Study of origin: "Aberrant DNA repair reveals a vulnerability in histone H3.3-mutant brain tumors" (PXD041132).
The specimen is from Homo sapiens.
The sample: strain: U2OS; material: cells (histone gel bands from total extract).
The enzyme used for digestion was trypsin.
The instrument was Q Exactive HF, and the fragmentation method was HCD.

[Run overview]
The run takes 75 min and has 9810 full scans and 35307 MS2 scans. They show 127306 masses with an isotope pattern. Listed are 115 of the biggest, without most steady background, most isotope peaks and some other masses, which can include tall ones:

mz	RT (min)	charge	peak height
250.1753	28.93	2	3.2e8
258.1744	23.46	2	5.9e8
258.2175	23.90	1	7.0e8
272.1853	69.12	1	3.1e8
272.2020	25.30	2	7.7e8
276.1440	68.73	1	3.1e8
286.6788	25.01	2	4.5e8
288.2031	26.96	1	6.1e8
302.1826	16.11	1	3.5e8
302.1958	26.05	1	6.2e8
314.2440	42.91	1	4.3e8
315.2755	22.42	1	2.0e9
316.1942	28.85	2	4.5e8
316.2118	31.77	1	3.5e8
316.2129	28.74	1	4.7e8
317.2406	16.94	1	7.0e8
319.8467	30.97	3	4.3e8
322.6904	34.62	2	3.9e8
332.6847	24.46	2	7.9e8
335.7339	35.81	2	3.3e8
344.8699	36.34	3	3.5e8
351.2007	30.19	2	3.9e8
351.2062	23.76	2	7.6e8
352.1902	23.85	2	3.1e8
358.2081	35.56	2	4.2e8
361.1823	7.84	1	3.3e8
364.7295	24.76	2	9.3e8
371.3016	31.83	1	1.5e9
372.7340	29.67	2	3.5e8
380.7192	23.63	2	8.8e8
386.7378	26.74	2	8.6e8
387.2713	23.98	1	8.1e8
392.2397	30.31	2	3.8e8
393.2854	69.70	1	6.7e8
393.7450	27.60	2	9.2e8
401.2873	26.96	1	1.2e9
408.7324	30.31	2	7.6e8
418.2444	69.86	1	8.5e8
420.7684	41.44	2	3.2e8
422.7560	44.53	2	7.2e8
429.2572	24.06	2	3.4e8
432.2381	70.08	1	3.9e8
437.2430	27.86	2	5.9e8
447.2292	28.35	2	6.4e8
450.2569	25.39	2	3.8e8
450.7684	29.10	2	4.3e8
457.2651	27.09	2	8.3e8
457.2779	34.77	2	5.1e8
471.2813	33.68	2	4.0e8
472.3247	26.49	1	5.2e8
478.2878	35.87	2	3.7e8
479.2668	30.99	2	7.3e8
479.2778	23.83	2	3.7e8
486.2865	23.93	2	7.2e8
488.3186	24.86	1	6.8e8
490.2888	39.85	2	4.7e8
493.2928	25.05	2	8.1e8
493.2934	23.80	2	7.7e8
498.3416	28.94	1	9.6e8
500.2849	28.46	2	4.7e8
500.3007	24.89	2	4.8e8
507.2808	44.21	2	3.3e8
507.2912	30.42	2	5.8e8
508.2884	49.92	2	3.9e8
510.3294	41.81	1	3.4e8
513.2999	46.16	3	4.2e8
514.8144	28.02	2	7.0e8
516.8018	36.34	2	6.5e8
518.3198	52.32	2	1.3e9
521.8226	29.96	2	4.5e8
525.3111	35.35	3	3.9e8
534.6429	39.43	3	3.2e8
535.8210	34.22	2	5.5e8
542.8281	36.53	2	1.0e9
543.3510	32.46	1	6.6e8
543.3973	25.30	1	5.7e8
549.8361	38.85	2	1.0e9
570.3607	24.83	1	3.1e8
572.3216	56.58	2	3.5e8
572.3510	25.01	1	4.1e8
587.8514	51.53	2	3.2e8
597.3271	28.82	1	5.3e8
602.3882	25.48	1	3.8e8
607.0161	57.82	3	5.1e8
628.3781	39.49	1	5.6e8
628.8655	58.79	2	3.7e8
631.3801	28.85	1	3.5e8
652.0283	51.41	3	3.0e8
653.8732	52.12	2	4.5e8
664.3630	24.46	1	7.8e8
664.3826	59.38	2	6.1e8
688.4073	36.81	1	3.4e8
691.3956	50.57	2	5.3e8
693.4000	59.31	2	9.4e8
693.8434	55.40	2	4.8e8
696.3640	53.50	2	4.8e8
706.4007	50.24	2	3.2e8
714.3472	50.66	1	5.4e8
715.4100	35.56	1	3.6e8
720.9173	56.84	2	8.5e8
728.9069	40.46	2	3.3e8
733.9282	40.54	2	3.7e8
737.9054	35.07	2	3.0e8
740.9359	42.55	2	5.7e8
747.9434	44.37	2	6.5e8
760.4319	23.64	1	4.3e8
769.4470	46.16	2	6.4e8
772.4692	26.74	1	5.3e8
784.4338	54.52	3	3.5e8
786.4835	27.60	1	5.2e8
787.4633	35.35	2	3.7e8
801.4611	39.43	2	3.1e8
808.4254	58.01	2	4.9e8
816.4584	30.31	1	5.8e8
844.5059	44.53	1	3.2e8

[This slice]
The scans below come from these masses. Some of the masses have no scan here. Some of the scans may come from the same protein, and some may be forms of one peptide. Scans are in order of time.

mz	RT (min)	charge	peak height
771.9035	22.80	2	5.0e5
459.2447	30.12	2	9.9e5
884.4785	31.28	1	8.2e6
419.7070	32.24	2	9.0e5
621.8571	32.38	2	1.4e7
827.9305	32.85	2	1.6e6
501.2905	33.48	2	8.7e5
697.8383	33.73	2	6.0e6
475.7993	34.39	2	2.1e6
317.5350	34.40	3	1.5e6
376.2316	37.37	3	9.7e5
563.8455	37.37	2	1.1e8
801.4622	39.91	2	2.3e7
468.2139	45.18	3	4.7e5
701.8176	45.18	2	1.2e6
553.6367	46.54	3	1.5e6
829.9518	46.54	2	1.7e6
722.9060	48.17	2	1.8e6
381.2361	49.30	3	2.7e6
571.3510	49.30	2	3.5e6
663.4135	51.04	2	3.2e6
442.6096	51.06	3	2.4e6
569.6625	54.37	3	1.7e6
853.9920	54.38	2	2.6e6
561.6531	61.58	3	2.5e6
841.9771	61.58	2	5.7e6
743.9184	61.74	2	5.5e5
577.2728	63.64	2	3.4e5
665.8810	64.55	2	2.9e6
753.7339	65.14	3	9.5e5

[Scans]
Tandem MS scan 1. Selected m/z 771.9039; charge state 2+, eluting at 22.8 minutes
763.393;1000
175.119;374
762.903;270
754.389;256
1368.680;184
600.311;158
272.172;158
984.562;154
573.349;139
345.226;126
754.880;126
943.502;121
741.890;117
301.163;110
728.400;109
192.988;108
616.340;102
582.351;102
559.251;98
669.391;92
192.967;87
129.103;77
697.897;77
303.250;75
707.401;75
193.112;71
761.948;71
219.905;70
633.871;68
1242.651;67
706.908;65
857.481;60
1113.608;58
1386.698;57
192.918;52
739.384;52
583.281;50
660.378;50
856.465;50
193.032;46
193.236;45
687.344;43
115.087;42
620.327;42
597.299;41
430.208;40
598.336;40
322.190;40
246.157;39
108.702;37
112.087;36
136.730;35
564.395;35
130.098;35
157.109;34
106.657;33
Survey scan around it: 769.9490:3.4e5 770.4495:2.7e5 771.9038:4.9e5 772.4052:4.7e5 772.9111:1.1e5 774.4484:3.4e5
Leading candidate: GSREEKQKPQAER, high
From: Elongation factor 1-gamma (EEF1G, P26641)
Peak labels: precursor-NH3++ = 763.393; y1 = 175.119; precursor-H2O++ = 762.903; b12 = 1368.680; y5 = 600.311; y8 = 984.562; b8 = 943.502; b3 = 301.163; y6 = 728.400; b5 = 559.251; y10 = 1242.651; y9 = 1113.608; y5-NH3 = 583.281; y7 = 856.465; b6 = 687.344; b11++ = 620.327; b4 = 430.208; Imm-R-NH3 = 112.087; y1-H2O = 157.109

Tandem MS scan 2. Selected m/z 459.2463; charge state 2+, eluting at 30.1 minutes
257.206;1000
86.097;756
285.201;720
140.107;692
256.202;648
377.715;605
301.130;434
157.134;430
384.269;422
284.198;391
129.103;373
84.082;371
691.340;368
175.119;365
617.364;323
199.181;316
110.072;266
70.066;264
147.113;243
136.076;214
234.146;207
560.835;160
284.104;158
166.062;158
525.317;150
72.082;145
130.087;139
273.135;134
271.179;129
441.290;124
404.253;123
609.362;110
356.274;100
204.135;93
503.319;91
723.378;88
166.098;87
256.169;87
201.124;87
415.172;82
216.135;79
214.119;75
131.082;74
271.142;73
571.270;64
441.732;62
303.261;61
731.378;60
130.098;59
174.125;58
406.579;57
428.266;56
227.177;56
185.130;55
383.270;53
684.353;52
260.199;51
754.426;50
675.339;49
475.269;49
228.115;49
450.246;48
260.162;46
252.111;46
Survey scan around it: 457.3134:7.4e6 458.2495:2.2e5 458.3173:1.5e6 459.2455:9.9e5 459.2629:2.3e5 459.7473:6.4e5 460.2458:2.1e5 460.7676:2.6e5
Leading candidate: YHNVGLSK, high
From: Heterogeneous nuclear ribonucleoprotein D0 (HNRNPD, Q14103)
Peak labels: Imm-L/I = 86.097; y7++ = 377.715; b2 = 301.130; y1-H2O = 129.103; Imm-K-NH3 = 84.082; y6 = 617.364; Imm-H = 110.072; y1 = 147.113; Imm-Y = 136.076; y2 = 234.146; Imm-V = 72.082; y1-NH3 = 130.087; a2 = 273.135; y4 = 404.253; y5 = 503.319; b3 = 415.172; y2-H2O = 216.135; internal NVG = 271.142; b5 = 571.270; b6 = 684.353; y7 = 754.426; precursor-H2O++ = 450.246

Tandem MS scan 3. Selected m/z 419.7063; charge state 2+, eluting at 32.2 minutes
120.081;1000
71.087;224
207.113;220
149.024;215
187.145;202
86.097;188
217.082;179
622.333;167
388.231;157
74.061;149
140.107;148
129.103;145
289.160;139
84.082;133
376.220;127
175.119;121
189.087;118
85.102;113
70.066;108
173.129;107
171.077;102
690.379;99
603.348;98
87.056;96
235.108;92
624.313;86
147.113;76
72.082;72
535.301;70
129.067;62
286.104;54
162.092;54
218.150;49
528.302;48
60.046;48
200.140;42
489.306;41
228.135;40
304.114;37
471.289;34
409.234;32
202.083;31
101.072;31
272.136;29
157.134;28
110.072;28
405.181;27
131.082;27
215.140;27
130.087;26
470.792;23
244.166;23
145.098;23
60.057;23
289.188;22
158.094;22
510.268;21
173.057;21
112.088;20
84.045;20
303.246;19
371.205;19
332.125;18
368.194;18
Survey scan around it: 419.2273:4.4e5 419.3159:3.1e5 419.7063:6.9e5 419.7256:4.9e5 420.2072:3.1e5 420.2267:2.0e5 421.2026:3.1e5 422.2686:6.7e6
Leading candidate: TDSFVGGR, high
From: Succinate-semialdehyde dehydrogenase, mitochondrial (ALDH5A1, P51649)
Peak labels: Imm-F = 120.081; b2 = 217.082; y6 = 622.333; y4 = 388.231; a1 = 74.061; y3 = 289.160; y1 = 175.119; a2 = 189.087; Imm-V = 72.082; y5 = 535.301; b3-H2O = 286.104; Imm-S = 60.046; b3 = 304.114; y3-NH3 = 272.136; y1-NH3 = 158.094; Imm-R-NH3 = 112.088; y4-NH3 = 371.205
Likely co-fragmented peptide: FSNISAAK, 2+, precursor 419.23. Ions: y1 = 147.113; y2 = 218.150; b2 = 235.108; y3 = 289.188; y4 = 376.220; y5 = 489.306; y6 = 603.348; y7 = 690.379

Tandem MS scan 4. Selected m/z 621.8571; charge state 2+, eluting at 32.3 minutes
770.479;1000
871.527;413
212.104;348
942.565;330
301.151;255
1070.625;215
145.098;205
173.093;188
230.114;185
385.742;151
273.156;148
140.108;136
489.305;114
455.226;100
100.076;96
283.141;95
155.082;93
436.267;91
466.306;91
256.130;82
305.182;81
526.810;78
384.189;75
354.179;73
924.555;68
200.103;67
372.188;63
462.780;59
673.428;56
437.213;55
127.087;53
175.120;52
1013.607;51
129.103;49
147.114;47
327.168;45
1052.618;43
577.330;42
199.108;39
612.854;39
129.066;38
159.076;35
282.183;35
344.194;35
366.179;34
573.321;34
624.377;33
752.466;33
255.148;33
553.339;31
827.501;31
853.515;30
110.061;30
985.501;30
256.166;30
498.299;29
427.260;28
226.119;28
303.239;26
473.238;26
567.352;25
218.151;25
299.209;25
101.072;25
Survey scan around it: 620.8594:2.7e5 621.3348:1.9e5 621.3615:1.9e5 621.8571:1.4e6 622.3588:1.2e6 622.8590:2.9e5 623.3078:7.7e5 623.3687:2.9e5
Leading candidate: unidentified

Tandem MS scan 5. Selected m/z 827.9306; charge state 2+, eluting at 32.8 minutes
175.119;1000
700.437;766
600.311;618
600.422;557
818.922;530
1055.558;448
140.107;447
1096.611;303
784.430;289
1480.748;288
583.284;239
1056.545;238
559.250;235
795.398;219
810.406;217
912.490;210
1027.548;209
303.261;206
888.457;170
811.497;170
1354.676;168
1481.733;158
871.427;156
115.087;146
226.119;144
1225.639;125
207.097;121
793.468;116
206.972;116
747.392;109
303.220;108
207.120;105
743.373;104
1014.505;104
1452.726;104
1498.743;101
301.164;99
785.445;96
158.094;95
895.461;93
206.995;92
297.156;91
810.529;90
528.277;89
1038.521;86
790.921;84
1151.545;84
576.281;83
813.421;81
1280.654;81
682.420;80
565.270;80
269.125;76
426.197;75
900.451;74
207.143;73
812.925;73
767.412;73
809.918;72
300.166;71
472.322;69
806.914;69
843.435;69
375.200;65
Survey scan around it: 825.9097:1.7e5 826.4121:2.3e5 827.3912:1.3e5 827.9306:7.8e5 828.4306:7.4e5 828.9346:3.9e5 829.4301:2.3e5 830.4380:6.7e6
Relative to scan 1, this peptide measures about 112.05 Da heavier. The peaks in common include that scan's b3, b5, y1 and y5. Moved by the same mass: scan 1's b8 to 1055.558, b12 to 1480.748, y8 to 1096.611, y9 to 1225.639, y10 to 1354.676.
Leading candidate: GSREEK[+56.0262]QK[+56.0262]PQAER, fairly high
From: Elongation factor 1-gamma (EEF1G, P26641)
Peak labels: y1 = 175.119; y5 = 600.311; precursor-H2O++ = 818.922; b8 = 1055.558; y8 = 1096.611; y6 = 784.430; b12 = 1480.748; y5-NH3 = 583.284; b5 = 559.250; y7 = 912.490; a8 = 1027.548; y10 = 1354.676; b7 = 871.427; internal PQ = 226.119; y9 = 1225.639; y11-NH3++ = 747.392; b6 = 743.373; b3 = 301.164; y1-NH3 = 158.094; y7-NH3 = 895.461; internal PQA = 297.156; b8++ = 528.277; b8-NH3 = 1038.521; b10 = 1280.654; internal PQAE = 426.197; y6-NH3 = 767.412; a7 = 843.435; y3 = 375.200

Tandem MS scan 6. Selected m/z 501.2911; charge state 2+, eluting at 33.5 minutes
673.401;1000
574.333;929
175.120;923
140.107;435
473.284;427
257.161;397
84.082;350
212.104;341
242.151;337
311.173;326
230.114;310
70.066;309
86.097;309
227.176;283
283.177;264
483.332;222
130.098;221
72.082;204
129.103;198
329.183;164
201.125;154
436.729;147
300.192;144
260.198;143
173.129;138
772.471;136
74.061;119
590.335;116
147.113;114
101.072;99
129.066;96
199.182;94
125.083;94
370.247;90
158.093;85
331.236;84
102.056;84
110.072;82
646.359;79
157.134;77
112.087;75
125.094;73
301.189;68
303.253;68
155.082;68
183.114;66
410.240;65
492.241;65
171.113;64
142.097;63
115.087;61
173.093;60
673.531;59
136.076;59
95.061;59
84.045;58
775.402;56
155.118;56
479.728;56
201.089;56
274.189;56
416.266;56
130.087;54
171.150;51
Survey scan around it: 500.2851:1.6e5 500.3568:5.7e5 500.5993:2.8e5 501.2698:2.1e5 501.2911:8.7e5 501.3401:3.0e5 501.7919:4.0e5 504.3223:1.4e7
Leading candidate: GATVVTGGK[+56.0262]R, fairly high
From: Succinate-semialdehyde dehydrogenase, mitochondrial (ALDH5A1, P51649)
Peak labels: y6 = 673.401; y5 = 574.333; y1 = 175.120; y4 = 473.284; b3-H2O = 212.104; internal GK[+56.0262] = 242.151; b4-H2O = 311.173; b3 = 230.114; Imm-V = 72.082; b4 = 329.183; internal TV = 201.125; internal TVV = 300.192; internal TV-CO = 173.129; y7 = 772.471; Imm-T = 74.061; a2 = 101.072; b2 = 129.066; y1-NH3 = 158.093; Imm-R-NH3 = 112.087; a4 = 301.189; internal AT-H2O = 155.082; internal TV-H2O = 183.114; b5-H2O = 410.240; internal AT = 173.093; y3 = 416.266

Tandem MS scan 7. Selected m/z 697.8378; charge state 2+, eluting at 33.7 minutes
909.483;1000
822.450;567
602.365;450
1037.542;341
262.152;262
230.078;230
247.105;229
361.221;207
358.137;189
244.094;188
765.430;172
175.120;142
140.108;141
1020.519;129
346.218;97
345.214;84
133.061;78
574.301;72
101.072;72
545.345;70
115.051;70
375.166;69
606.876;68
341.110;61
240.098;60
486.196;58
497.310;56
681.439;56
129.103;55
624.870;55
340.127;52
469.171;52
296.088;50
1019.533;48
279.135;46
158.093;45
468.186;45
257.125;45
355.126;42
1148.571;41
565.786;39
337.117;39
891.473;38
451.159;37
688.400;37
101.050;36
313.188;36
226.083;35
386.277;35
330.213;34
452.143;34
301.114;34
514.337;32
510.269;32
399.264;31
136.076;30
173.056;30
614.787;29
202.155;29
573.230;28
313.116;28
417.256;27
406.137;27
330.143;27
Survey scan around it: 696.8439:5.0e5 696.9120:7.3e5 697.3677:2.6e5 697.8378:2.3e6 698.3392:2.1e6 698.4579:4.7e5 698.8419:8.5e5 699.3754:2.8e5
Leading candidate: GGDQQSGYGK[+56.0262]VSR, fairly high
From: a variant or close relative of Heterogeneous nuclear ribonucleoprotein D0 (HNRNPD, Q14103)
Peak labels: y8 = 909.483; y7 = 822.450; y5 = 602.365; y9 = 1037.542; y2 = 262.152; b3 = 230.078; y3 = 361.221; b4 = 358.137; internal DQ = 244.094; y6 = 765.430; y1 = 175.120; y9-NH3 = 1020.519; y10-H2O++ = 574.301; Imm-Q = 101.072; y4 = 545.345; b2 = 115.051; b4-NH3 = 341.110; b5 = 486.196; b4-H2O = 340.127; b5-NH3 = 469.171; y9-H2O = 1019.533; y1-NH3 = 158.093; b5-H2O = 468.186; internal QQ = 257.125; y10-NH3 = 1148.571; y8-H2O = 891.473; internal GDQ = 301.114; y9-H2O++ = 510.269; Imm-Y = 136.076; internal GD = 173.056; b6 = 573.230; a4 = 330.143

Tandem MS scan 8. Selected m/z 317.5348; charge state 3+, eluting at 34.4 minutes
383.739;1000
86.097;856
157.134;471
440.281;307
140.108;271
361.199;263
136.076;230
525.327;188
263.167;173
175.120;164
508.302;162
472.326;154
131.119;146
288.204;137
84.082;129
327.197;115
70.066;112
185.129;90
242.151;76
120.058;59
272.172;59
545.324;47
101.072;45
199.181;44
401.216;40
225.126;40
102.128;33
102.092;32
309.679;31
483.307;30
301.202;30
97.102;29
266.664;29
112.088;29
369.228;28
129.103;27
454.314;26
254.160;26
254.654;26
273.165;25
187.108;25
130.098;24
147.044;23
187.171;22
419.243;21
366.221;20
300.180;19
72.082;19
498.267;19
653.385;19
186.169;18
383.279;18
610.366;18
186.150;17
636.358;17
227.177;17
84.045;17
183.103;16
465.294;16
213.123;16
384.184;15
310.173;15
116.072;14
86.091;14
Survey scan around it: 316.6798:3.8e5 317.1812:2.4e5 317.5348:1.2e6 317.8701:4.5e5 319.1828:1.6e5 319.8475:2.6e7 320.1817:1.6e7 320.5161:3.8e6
Leading candidate: ALLQPRPR, high
From: NF-kappa-B inhibitor beta (NFKBIB, Q15653)
Peak labels: y6++ = 383.739; Imm-L/I = 86.097; a2 = 157.134; y7++ = 440.281; y4 = 525.327; y4++ = 263.167; y1 = 175.120; y4-NH3 = 508.302; y5++ = 327.197; Imm-P = 70.066; b2 = 185.129; internal LQ = 242.151; y2 = 272.172; Imm-Q = 101.072; internal LL-CO = 199.181; Imm-R-NH3 = 112.088; y2-H2O = 254.160; y4-NH3++ = 254.654; y5 = 653.385; y5-NH3 = 636.358; internal LL = 227.177; Imm-Q-NH3 = 84.045

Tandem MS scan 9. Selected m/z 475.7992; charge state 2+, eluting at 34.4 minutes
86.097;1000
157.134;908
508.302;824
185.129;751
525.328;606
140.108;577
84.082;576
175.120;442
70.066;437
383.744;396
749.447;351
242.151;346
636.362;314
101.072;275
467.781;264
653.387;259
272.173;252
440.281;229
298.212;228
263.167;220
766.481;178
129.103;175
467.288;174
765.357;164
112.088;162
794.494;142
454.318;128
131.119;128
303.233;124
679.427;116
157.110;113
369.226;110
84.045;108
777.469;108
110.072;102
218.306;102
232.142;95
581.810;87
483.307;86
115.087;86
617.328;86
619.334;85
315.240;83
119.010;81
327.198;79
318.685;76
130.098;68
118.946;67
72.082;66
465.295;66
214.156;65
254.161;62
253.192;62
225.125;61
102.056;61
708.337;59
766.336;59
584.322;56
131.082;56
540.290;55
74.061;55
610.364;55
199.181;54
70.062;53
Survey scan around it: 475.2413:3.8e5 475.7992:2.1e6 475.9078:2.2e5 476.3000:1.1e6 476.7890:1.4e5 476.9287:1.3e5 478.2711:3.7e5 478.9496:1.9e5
The same neutral mass as scan 8, in a different charge state and at about the same time. Recurring here: scan 8's y1, y2, y4, y4++, y5, y5++, y6++ and y7++.
Leading candidate: ALLQPRPR, high
From: NF-kappa-B inhibitor beta (NFKBIB, Q15653)
Peak labels: Imm-L/I = 86.097; a2 = 157.134; y4-NH3 = 508.302; b2 = 185.129; y4 = 525.328; y1 = 175.120; Imm-P = 70.066; y6++ = 383.744; y6-NH3 = 749.447; internal LQ = 242.151; y5-NH3 = 636.362; Imm-Q = 101.072; y5 = 653.387; y2 = 272.173; y7++ = 440.281; b3 = 298.212; y4++ = 263.167; precursor-NH3++ = 467.288; Imm-R-NH3 = 112.088; b6 = 679.427; y1-H2O = 157.110; Imm-Q-NH3 = 84.045; y5++ = 327.198; y5-NH3++ = 318.685; internal LQ-CO = 214.156; y2-H2O = 254.161

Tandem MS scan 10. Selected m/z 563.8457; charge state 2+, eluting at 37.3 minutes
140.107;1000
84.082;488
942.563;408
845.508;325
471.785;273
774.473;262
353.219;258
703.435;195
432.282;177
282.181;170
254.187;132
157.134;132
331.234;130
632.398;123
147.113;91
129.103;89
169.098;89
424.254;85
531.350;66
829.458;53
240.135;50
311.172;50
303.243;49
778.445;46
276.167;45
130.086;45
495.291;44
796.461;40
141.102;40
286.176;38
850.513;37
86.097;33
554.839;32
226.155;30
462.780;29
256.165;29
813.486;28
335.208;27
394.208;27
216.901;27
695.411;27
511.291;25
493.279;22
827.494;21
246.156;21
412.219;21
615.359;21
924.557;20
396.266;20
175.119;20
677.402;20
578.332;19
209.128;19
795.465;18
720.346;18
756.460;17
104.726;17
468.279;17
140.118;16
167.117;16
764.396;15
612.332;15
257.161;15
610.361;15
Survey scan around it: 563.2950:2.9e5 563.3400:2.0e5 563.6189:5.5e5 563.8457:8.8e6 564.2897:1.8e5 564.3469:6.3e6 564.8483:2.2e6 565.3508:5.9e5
Leading candidate: APLAAPFKRR, high
From: DNA excision repair protein ERCC-6-like 2 (ERCC6L2, Q5T890)
Peak labels: Imm-K-NH3 = 84.082; y7 = 845.508; y6 = 774.473; b4 = 353.219; y5 = 703.435; b3 = 282.181; a3 = 254.187; b2 = 169.098; b5 = 424.254; internal AAP = 240.135; a2 = 141.102; Imm-L/I = 86.097; precursor-H2O++ = 554.839; internal LAA = 256.165; b4-H2O = 335.208; y1 = 175.119; b9-NH3++ = 468.279

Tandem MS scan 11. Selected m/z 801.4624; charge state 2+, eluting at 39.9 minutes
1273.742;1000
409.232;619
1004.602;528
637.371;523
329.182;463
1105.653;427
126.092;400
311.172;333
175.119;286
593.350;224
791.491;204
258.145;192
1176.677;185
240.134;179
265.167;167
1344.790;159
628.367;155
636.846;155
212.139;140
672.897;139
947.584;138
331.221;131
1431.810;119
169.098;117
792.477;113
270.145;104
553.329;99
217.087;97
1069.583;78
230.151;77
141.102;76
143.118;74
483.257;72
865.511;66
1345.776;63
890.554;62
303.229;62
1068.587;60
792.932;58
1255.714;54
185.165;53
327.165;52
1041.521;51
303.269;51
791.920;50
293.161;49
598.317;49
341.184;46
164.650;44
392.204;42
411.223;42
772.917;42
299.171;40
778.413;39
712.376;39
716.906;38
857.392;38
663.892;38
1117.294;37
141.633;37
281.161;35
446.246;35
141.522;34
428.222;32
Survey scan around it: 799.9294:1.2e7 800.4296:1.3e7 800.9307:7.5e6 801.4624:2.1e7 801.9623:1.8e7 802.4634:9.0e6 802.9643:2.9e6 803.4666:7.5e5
Leading candidate: no confident match

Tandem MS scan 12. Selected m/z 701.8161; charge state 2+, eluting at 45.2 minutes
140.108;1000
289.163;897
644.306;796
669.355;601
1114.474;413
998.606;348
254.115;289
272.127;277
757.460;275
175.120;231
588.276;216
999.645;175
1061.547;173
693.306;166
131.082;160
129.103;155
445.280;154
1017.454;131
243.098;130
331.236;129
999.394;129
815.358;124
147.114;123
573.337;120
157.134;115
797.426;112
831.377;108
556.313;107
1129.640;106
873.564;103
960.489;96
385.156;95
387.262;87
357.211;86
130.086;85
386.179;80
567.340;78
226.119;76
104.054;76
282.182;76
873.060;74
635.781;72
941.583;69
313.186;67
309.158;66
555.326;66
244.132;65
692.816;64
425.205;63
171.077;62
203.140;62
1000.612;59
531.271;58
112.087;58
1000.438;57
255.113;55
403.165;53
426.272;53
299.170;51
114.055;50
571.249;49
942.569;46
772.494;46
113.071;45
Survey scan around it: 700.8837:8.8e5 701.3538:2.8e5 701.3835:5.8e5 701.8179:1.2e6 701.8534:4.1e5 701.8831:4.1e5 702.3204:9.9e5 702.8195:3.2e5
Leading candidate: DNRWGWPSDNR, high
From: RNA guanine-N7 methyltransferase activating subunit (RAMAC, Q9BTL3) (or a close relative)
Peak labels: y2 = 289.163; y10++ = 644.306; b9 = 1114.474; y1 = 175.120; y5 = 588.276; precursor-NH3++ = 693.306; y8 = 1017.454; b6 = 815.358; y7 = 831.377; b3 = 386.179; precursor-H2O++ = 692.816; Imm-R-NH3 = 112.087; y8-NH3 = 1000.438; y5-NH3 = 571.249

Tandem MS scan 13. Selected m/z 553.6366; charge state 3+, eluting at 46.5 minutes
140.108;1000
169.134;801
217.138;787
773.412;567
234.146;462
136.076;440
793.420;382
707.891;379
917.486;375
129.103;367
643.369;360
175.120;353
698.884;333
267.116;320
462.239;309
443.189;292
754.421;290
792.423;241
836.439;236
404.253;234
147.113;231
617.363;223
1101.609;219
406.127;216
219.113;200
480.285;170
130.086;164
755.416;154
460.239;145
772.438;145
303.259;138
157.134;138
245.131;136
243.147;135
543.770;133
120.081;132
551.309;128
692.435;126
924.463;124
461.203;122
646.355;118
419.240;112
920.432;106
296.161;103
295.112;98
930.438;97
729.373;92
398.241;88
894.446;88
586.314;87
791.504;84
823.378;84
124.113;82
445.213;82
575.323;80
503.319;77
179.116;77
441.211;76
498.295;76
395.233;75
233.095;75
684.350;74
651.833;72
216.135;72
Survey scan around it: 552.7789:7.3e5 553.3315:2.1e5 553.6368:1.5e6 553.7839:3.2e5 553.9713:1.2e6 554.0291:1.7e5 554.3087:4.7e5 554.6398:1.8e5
Against scan 2, this peptide measures about 741.41 Da heavier. The peaks in common include scan 2's y1, y2, y4, y5, y6 and y7.
Leading candidate: IMEK[+56.0262]K[+56.0262]YHNVGLSK, fairly high
From: Heterogeneous nuclear ribonucleoprotein D0 (HNRNPD, Q14103)
Peak labels: a2 = 217.138; y12++ = 773.412; y2 = 234.146; Imm-Y = 136.076; y11++ = 707.891; y8 = 917.486; y1-H2O = 129.103; y10++ = 643.369; y11-H2O++ = 698.884; y7 = 754.421; y4 = 404.253; y1 = 147.113; y6 = 617.363; y9 = 1101.609; internal EK[+56.0262]K[+56.0262]-H2O = 480.285; y1-NH3 = 130.086; b2 = 245.131; y9++ = 551.309; internal MEK[+56.0262] = 445.213; y5 = 503.319; internal EK[+56.0262]K[+56.0262] = 498.295; y2-H2O = 216.135

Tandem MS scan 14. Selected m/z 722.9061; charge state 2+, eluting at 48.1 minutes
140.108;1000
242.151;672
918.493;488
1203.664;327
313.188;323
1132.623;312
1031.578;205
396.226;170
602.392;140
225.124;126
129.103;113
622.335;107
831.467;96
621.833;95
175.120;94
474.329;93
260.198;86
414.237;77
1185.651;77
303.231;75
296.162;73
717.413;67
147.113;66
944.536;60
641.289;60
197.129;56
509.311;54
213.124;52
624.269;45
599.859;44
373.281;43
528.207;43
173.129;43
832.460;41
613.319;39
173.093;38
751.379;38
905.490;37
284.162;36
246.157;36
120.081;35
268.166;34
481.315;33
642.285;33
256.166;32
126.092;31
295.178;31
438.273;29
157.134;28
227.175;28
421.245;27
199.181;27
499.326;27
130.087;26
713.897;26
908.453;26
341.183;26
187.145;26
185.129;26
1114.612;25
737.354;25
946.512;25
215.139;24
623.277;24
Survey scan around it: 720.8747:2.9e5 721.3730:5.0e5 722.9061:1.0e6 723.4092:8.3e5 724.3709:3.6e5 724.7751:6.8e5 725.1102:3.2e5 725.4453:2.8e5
Leading candidate: GK[+56.0262]ATISNDGATILK, fairly high
From: T-complex protein 1 subunit eta (CCT7, Q99832)
Peak labels: b2 = 242.151; y9 = 918.493; y12 = 1203.664; b3 = 313.188; y11 = 1132.623; y10 = 1031.578; b4-H2O = 396.226; y6 = 602.392; b2-NH3 = 225.124; y1-H2O = 129.103; y8 = 831.467; y4 = 474.329; y2 = 260.198; b4 = 414.237; y12-H2O = 1185.651; b3-NH3 = 296.162; y7 = 717.413; y1 = 147.113; internal TI-H2O = 197.129; b5-H2O = 509.311; y3 = 373.281; internal AT = 173.093; internal K[+56.0262]A = 256.166; b3-H2O = 295.178; internal IL = 227.175; internal IL-CO = 199.181; y1-NH3 = 130.087; precursor-H2O++ = 713.897; internal TI-CO = 187.145; y11-H2O = 1114.612; internal TI = 215.139

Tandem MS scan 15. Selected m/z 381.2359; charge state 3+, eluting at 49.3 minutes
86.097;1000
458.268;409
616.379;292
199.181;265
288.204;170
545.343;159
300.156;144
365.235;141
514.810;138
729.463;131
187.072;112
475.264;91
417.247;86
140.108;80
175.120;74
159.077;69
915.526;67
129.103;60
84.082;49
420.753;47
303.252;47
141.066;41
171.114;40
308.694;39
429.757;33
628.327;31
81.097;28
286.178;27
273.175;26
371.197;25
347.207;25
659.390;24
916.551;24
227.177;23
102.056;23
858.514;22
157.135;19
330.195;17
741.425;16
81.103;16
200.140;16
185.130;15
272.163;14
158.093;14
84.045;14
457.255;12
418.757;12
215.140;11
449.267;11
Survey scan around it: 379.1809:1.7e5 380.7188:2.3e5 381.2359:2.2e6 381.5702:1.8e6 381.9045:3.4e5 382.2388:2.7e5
Leading candidate: LIGELAKEIR, high
From: Protein S100-A13 (S100A13, Q99584)
Peak labels: Imm-L/I = 86.097; y8++ = 458.268; y5 = 616.379; a2 = 199.181; y2 = 288.204; y4 = 545.343; internal IGE = 300.156; y6++ = 365.235; y9++ = 514.810; y6 = 729.463; internal GE = 187.072; y3 = 417.247; y1 = 175.120; internal GE-CO = 159.077; y8 = 915.526; Imm-K-NH3 = 84.082; y7-H2O++ = 420.753; internal IG = 171.114; y5++ = 308.694; y7++ = 429.757; y4++ = 273.175; b2 = 227.177; Imm-E = 102.056; y7 = 858.514; internal LA-CO = 157.135; internal AK = 200.140; internal LA = 185.130; y1-NH3 = 158.093; Imm-E-H2O = 84.045; y8-H2O++ = 449.267

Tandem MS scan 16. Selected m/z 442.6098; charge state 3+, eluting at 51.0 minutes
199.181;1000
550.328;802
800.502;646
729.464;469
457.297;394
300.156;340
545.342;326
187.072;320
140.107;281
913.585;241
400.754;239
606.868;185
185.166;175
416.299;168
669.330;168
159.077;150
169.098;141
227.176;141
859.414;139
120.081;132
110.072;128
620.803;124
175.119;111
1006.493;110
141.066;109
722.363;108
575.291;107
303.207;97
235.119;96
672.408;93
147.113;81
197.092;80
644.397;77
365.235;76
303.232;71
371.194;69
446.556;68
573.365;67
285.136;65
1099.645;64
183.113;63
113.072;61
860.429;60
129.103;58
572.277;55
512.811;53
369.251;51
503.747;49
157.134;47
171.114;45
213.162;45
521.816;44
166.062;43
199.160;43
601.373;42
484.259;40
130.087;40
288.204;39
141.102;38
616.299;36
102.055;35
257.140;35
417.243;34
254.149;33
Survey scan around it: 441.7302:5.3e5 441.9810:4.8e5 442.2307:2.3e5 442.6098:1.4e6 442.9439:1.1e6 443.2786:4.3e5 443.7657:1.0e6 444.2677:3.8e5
Against scan 15, this peptide measures about 184.12 Da heavier. Recurring here: scan 15's b2. Shifted by that mass, divided by the ion's charge: that scan's y4 to 729.464 (y5 here), y4++ to 365.235 (y5++ here), y5 to 800.502 (y6 here), y5++ to 400.754 (y6++ here), y6 to 913.585 (y7 here).
Leading candidate: LIGELAK[+56.0262]EIRK, fairly high
From: Protein S100-A13 (S100A13, Q99584)
Peak labels: a2 = 199.181; y9++ = 550.328; y6 = 800.502; y5 = 729.464; y7++ = 457.297; internal IGE = 300.156; y4 = 545.342; internal GE = 187.072; y7 = 913.585; y6++ = 400.754; y10++ = 606.868; y3 = 416.299; internal GE-CO = 159.077; b2 = 227.176; y1 = 147.113; y5++ = 365.235; internal GELA = 371.194; y9 = 1099.645; y1-H2O = 129.103; y8-H2O++ = 512.811; internal LAK[+56.0262] = 369.251; internal IG = 171.114; y8++ = 521.816; y1-NH3 = 130.087; Imm-E = 102.055

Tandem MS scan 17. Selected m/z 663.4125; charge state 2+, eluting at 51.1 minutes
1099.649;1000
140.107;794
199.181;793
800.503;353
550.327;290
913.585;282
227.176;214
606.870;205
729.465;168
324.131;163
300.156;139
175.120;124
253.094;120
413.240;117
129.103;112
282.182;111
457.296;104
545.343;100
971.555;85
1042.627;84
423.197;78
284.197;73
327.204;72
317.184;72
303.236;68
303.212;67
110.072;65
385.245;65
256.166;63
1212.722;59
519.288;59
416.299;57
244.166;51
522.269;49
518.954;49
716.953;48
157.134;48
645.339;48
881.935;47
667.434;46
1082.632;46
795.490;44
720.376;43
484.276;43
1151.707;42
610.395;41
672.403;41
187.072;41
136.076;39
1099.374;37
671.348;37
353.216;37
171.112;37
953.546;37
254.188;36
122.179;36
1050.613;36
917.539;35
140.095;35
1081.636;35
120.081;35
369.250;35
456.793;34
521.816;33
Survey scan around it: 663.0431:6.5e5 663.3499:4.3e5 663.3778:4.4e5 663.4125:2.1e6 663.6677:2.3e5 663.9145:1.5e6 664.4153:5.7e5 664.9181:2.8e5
The same neutral mass as scan 16, at another charge and at about the same time. Recurring here: that scan's y5, y6, y7, y7++, y8++, y9, y9++ and y10++.
Leading candidate: LIGELAK[+56.0262]EIRK, fairly high
From: Protein S100-A13 (S100A13, Q99584)
Peak labels: y9 = 1099.649; a2 = 199.181; y6 = 800.503; y9++ = 550.327; y7 = 913.585; b2 = 227.176; y10++ = 606.870; y5 = 729.465; internal IGE = 300.156; b4 = 413.240; y1-H2O = 129.103; y7++ = 457.296; y4 = 545.343; y8 = 1042.627; b3 = 284.197; y2 = 303.212; a4 = 385.245; internal AK[+56.0262] = 256.166; y3 = 416.299; y9-NH3 = 1082.632; internal GE = 187.072; internal IG = 171.112; y9-H2O = 1081.636; internal LAK[+56.0262] = 369.250; y8++ = 521.816

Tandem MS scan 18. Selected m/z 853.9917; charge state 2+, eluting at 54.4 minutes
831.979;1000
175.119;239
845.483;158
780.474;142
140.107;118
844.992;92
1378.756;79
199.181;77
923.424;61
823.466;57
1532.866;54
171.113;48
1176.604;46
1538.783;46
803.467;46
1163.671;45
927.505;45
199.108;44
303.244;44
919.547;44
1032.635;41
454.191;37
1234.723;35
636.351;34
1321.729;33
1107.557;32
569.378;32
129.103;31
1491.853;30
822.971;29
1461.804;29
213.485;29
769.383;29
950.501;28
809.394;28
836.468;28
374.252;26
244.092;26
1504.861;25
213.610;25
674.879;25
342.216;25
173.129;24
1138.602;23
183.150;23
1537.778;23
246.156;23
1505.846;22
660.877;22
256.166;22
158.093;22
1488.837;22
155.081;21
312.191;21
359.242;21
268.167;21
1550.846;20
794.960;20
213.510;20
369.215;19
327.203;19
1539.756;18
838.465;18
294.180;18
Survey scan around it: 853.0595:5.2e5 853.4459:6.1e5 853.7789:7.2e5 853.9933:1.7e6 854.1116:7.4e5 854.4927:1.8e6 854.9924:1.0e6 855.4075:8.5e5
Leading candidate: TPLGSAMLRPNPILAR, high
From: NF-kappa-B inhibitor beta (NFKBIB, Q15653)
Peak labels: y1 = 175.119; precursor-NH3++ = 845.483; y7 = 780.474; precursor-H2O++ = 844.992; y13-NH3 = 1378.756; b15 = 1532.866; a2 = 171.113; y15++ = 803.467; y10-NH3 = 1163.671; b9 = 927.505; b2 = 199.108; y8-NH3 = 919.547; y9-NH3 = 1032.635; y11-NH3 = 1234.723; y12-NH3 = 1321.729; y5 = 569.378; y14-NH3 = 1491.853; a15 = 1504.861; b13++ = 674.879; y3-NH3 = 342.216; b11 = 1138.602; y2 = 246.156; y12-H2O++ = 660.877; y1-NH3 = 158.093; b3 = 312.191; y3 = 359.242; internal PLG = 268.167; y15-NH3++ = 794.960; b4 = 369.215; b3-H2O = 294.180

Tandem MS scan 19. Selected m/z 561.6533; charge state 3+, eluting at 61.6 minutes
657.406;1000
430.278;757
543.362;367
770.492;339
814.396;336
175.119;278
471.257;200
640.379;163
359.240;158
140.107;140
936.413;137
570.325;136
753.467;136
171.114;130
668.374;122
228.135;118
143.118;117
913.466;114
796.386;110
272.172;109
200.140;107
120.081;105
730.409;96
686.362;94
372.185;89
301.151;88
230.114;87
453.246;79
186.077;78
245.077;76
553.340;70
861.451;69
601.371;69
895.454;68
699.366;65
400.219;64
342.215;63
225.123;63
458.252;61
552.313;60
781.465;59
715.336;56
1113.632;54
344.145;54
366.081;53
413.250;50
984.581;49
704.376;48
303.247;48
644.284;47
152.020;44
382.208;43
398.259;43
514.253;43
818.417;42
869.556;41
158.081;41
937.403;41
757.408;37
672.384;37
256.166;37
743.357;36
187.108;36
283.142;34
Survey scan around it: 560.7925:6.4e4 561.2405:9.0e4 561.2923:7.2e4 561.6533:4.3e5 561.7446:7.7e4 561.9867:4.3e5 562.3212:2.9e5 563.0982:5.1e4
Leading candidate: VATQAVEDVLNIAK[+56.0262]R, fairly high
From: NAD kinase 2, mitochondrial (NADK2, Q4G0N4)
Peak labels: y5 = 657.406; y3 = 430.278; y4 = 543.362; y6 = 770.492; b8 = 814.396; y1 = 175.119; b5 = 471.257; y5-NH3 = 640.379; y2 = 359.240; b6 = 570.325; y6-NH3 = 753.467; b2 = 171.114; internal LN = 228.135; a2 = 143.118; b9 = 913.466; b8-H2O = 796.386; internal LN-CO = 200.140; internal ATQ = 301.151; internal TQ = 230.114; b5-H2O = 453.246; internal ED = 245.077; b9-H2O = 895.454; b7 = 699.366; b4 = 400.219; y2-NH3 = 342.215; b6-H2O = 552.313; y9 = 1113.632; internal VED = 344.145; y3-NH3 = 413.250; y8 = 984.581; b4-H2O = 382.208; y7 = 869.556; internal AK[+56.0262] = 256.166; internal ATQ-H2O = 283.142

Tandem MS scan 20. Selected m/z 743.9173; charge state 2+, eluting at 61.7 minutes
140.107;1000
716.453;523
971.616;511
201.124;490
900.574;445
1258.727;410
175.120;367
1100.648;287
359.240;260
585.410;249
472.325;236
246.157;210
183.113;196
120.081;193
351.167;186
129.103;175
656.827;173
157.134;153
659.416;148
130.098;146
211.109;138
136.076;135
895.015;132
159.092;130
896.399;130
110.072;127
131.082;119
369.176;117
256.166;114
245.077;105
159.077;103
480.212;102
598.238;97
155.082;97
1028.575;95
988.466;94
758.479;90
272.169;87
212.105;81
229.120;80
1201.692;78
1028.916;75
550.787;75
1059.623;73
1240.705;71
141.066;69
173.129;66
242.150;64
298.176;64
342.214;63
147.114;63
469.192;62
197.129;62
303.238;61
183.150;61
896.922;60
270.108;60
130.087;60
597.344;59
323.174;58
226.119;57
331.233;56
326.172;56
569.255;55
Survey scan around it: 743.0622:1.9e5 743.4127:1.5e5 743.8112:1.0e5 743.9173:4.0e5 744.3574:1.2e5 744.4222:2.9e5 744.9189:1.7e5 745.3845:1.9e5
Leading candidate: EVGTEAK[+56.0262]MLLLAR, fairly high
From: Proteasomal ATPase-associated factor 1 (PAAF1, Q9BRP4)
Peak labels: y6 = 716.453; y8 = 971.616; a2 = 201.124; y7 = 900.574; y11 = 1258.727; y1 = 175.120; y9 = 1100.648; y3 = 359.240; y5 = 585.410; y4 = 472.325; y2 = 246.157; b2-H2O = 211.109; internal GT-CO = 131.082; b4-H2O = 369.176; internal AK[+56.0262] = 256.166; internal GT = 159.077; b2 = 229.120; y10 = 1201.692; y11-H2O = 1240.705; internal GT-H2O = 141.066; y3-NH3 = 342.214; b6-H2O = 569.255

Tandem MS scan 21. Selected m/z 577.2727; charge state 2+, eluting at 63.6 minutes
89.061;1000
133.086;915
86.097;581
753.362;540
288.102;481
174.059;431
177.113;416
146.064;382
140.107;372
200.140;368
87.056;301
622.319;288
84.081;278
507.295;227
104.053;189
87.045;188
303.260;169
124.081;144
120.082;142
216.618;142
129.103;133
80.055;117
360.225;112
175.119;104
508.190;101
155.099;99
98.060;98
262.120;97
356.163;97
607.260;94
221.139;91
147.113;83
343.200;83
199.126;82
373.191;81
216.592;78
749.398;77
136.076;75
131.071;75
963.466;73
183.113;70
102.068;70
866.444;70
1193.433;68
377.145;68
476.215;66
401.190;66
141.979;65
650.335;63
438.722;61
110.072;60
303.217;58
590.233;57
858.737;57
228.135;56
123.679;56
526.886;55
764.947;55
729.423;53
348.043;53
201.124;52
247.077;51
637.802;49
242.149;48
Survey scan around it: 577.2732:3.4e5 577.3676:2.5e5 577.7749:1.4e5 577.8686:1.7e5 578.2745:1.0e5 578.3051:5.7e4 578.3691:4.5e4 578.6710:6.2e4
Leading candidate: [+42.0106]-MNIMDFNVK, high
From: Endophilin-B1 (SH3GLB1, Q9Y371)
Peak labels: Imm-L/I = 86.097; y6 = 753.362; b2 = 288.102; b1 = 174.059; a1 = 146.064; Imm-N = 87.056; y5 = 622.319; Imm-K-NH3 = 84.081; y4 = 507.295; Imm-M = 104.053; Imm-F = 120.082; y1-H2O = 129.103; y3 = 360.225; internal MDFN = 508.190; y1 = 147.113; y3-NH3 = 343.200; a3 = 373.191; y8-NH3 = 963.466; y7 = 866.444; internal DFN = 377.145; internal DFNV = 476.215; b3 = 401.190

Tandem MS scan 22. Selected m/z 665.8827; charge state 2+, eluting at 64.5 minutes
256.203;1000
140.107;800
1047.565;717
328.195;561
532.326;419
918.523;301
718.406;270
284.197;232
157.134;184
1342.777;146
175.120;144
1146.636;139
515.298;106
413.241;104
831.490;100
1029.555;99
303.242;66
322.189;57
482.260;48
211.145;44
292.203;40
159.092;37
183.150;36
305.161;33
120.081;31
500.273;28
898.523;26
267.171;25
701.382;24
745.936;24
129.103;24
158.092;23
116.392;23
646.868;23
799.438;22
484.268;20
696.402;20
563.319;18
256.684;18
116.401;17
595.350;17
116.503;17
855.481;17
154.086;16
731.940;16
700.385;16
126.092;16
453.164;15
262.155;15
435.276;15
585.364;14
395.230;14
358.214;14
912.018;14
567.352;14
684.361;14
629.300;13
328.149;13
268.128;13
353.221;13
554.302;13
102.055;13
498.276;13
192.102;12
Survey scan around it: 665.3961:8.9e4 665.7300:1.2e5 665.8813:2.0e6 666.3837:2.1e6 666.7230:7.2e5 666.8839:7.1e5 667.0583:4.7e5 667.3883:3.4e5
Leading candidate: K[+56.0262]VESLWPIFR, medium; else [+56.0262]-KVESLWPIFR, very low
From: Protein BUD31 homolog (BUD31, P41223)
Peak labels (first sequence): a2 = 256.203; y8 = 1047.565; y4 = 532.326; y7 = 918.523; y5 = 718.406; b2 = 284.197; a1 = 157.134; y1 = 175.120; y9 = 1146.636; y4-NH3 = 515.298; b3 = 413.241; y6 = 831.490; y8-H2O = 1029.555; y2 = 322.189; b4-H2O = 482.260; internal PI = 211.145; Imm-W = 159.092; internal PI-CO = 183.150; y2-NH3 = 305.161; Imm-F = 120.081; b4 = 500.273; b2-NH3 = 267.171; y5-NH3 = 701.382; y1-NH3 = 158.092; b6 = 799.438; b5-H2O = 595.350; y3 = 435.276; b3-H2O = 395.230; internal PIF = 358.214; Imm-E = 102.055

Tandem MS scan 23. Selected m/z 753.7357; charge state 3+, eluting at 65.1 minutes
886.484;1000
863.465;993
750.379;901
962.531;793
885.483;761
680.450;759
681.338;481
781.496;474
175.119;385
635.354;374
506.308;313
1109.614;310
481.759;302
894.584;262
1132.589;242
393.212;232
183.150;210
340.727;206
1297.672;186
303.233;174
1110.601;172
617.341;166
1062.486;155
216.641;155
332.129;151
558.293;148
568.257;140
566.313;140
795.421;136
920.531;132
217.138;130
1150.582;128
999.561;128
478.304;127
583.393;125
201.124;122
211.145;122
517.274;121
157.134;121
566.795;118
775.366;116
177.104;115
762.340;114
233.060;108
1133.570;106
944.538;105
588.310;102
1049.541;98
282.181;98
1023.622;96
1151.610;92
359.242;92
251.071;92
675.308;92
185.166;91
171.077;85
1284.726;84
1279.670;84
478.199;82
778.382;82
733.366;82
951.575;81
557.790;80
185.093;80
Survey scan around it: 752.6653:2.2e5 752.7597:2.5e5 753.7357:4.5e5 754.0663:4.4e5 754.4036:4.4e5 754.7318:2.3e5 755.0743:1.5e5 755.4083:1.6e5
Leading candidate: DPFAHLPK[+56.0262]STFVLDEFK[+56.0262]R, fairly high
From: Elongation factor 1-gamma (EEF1G, P26641)
Peak labels: y6 = 863.465; y5 = 750.379; y7 = 962.531; b6 = 681.338; y1 = 175.119; y4 = 635.354; y3 = 506.308; y8 = 1109.614; b8++ = 481.759; b10-H2O = 1132.589; internal LP-CO = 183.150; b11 = 1297.672; y4-H2O = 617.341; b5 = 568.257; internal PFAHL = 566.313; b10 = 1150.582; internal LP = 211.145; b10-H2O++ = 566.795; b10-NH3 = 1133.570; b9 = 1049.541; internal PK[+56.0262] = 282.181; y2 = 359.242; b7 = 778.382; a2 = 185.093

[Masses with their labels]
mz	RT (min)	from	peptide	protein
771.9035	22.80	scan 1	GSREEKQKPQAER	EEF1G
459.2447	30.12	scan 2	YHNVGLSK	HNRNPD
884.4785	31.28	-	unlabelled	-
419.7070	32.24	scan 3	TDSFVGGR	ALDH5A1
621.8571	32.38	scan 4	unlabelled	-
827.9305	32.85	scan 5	GSREEK[+56.0262]QK[+56.0262]PQAER	EEF1G
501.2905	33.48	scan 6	GATVVTGGK[+56.0262]R	ALDH5A1
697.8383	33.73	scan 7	GGDQQSGYGK[+56.0262]VSR	a variant or close relative of HNRNPD
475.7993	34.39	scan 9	ALLQPRPR	NFKBIB
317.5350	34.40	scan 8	ALLQPRPR	NFKBIB
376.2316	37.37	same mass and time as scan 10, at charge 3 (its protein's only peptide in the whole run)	APLAAPFKRR	ERCC6L2 (rests on one peptide)
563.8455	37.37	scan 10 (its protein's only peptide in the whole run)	APLAAPFKRR	ERCC6L2 (rests on one peptide)
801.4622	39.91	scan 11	unlabelled	-
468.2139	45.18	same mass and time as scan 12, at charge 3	DNRWGWPSDNR	RAMAC (or a close relative)
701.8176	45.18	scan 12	DNRWGWPSDNR	RAMAC (or a close relative)
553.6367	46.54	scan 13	IMEK[+56.0262]K[+56.0262]YHNVGLSK	HNRNPD
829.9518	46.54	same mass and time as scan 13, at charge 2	IMEK[+56.0262]K[+56.0262]YHNVGLSK	HNRNPD
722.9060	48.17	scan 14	GK[+56.0262]ATISNDGATILK	CCT7
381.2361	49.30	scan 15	LIGELAKEIR	S100A13
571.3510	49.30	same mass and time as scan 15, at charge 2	LIGELAKEIR	S100A13
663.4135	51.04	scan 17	LIGELAK[+56.0262]EIRK	S100A13
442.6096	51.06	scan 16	LIGELAK[+56.0262]EIRK	S100A13
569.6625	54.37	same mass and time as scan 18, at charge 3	TPLGSAMLRPNPILAR	NFKBIB
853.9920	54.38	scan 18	TPLGSAMLRPNPILAR	NFKBIB
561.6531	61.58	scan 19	VATQAVEDVLNIAK[+56.0262]R	NADK2
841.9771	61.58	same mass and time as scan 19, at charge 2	VATQAVEDVLNIAK[+56.0262]R	NADK2
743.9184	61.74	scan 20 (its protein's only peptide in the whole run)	EVGTEAK[+56.0262]MLLLAR	PAAF1 (rests on one peptide)
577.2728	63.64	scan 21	[+42.0106]-MNIMDFNVK	SH3GLB1
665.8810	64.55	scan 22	K[+56.0262]VESLWPIFR (site uncertain)	BUD31
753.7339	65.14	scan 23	DPFAHLPK[+56.0262]STFVLDEFK[+56.0262]R	EEF1G

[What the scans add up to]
- Scans 1, 5 and 23: 2 peptides of Elongation factor 1-gamma (EEF1G, P26641). These scans cover residues 236-248 and 278-295 of its 437 residues.
- Scans 2, 7 and 13: 3 peptides of Heterogeneous nuclear ribonucleoprotein D0 (HNRNPD, Q14103) or of its close relatives.
- Scans 3 and 6: 2 peptides of Succinate-semialdehyde dehydrogenase, mitochondrial (ALDH5A1, P51649). These scans cover residues 61-68 and 403-412 of its 535 residues.
- Scans 8, 9 and 18: 2 peptides of NF-kappa-B inhibitor beta (NFKBIB, Q15653). These scans cover residues 145-152 and 276-291 of its 356 residues.
- Scans 15, 16 and 17: 2 peptides of Protein S100-A13 (S100A13, Q99584). These scans cover residues 79-89 of its 98 residues.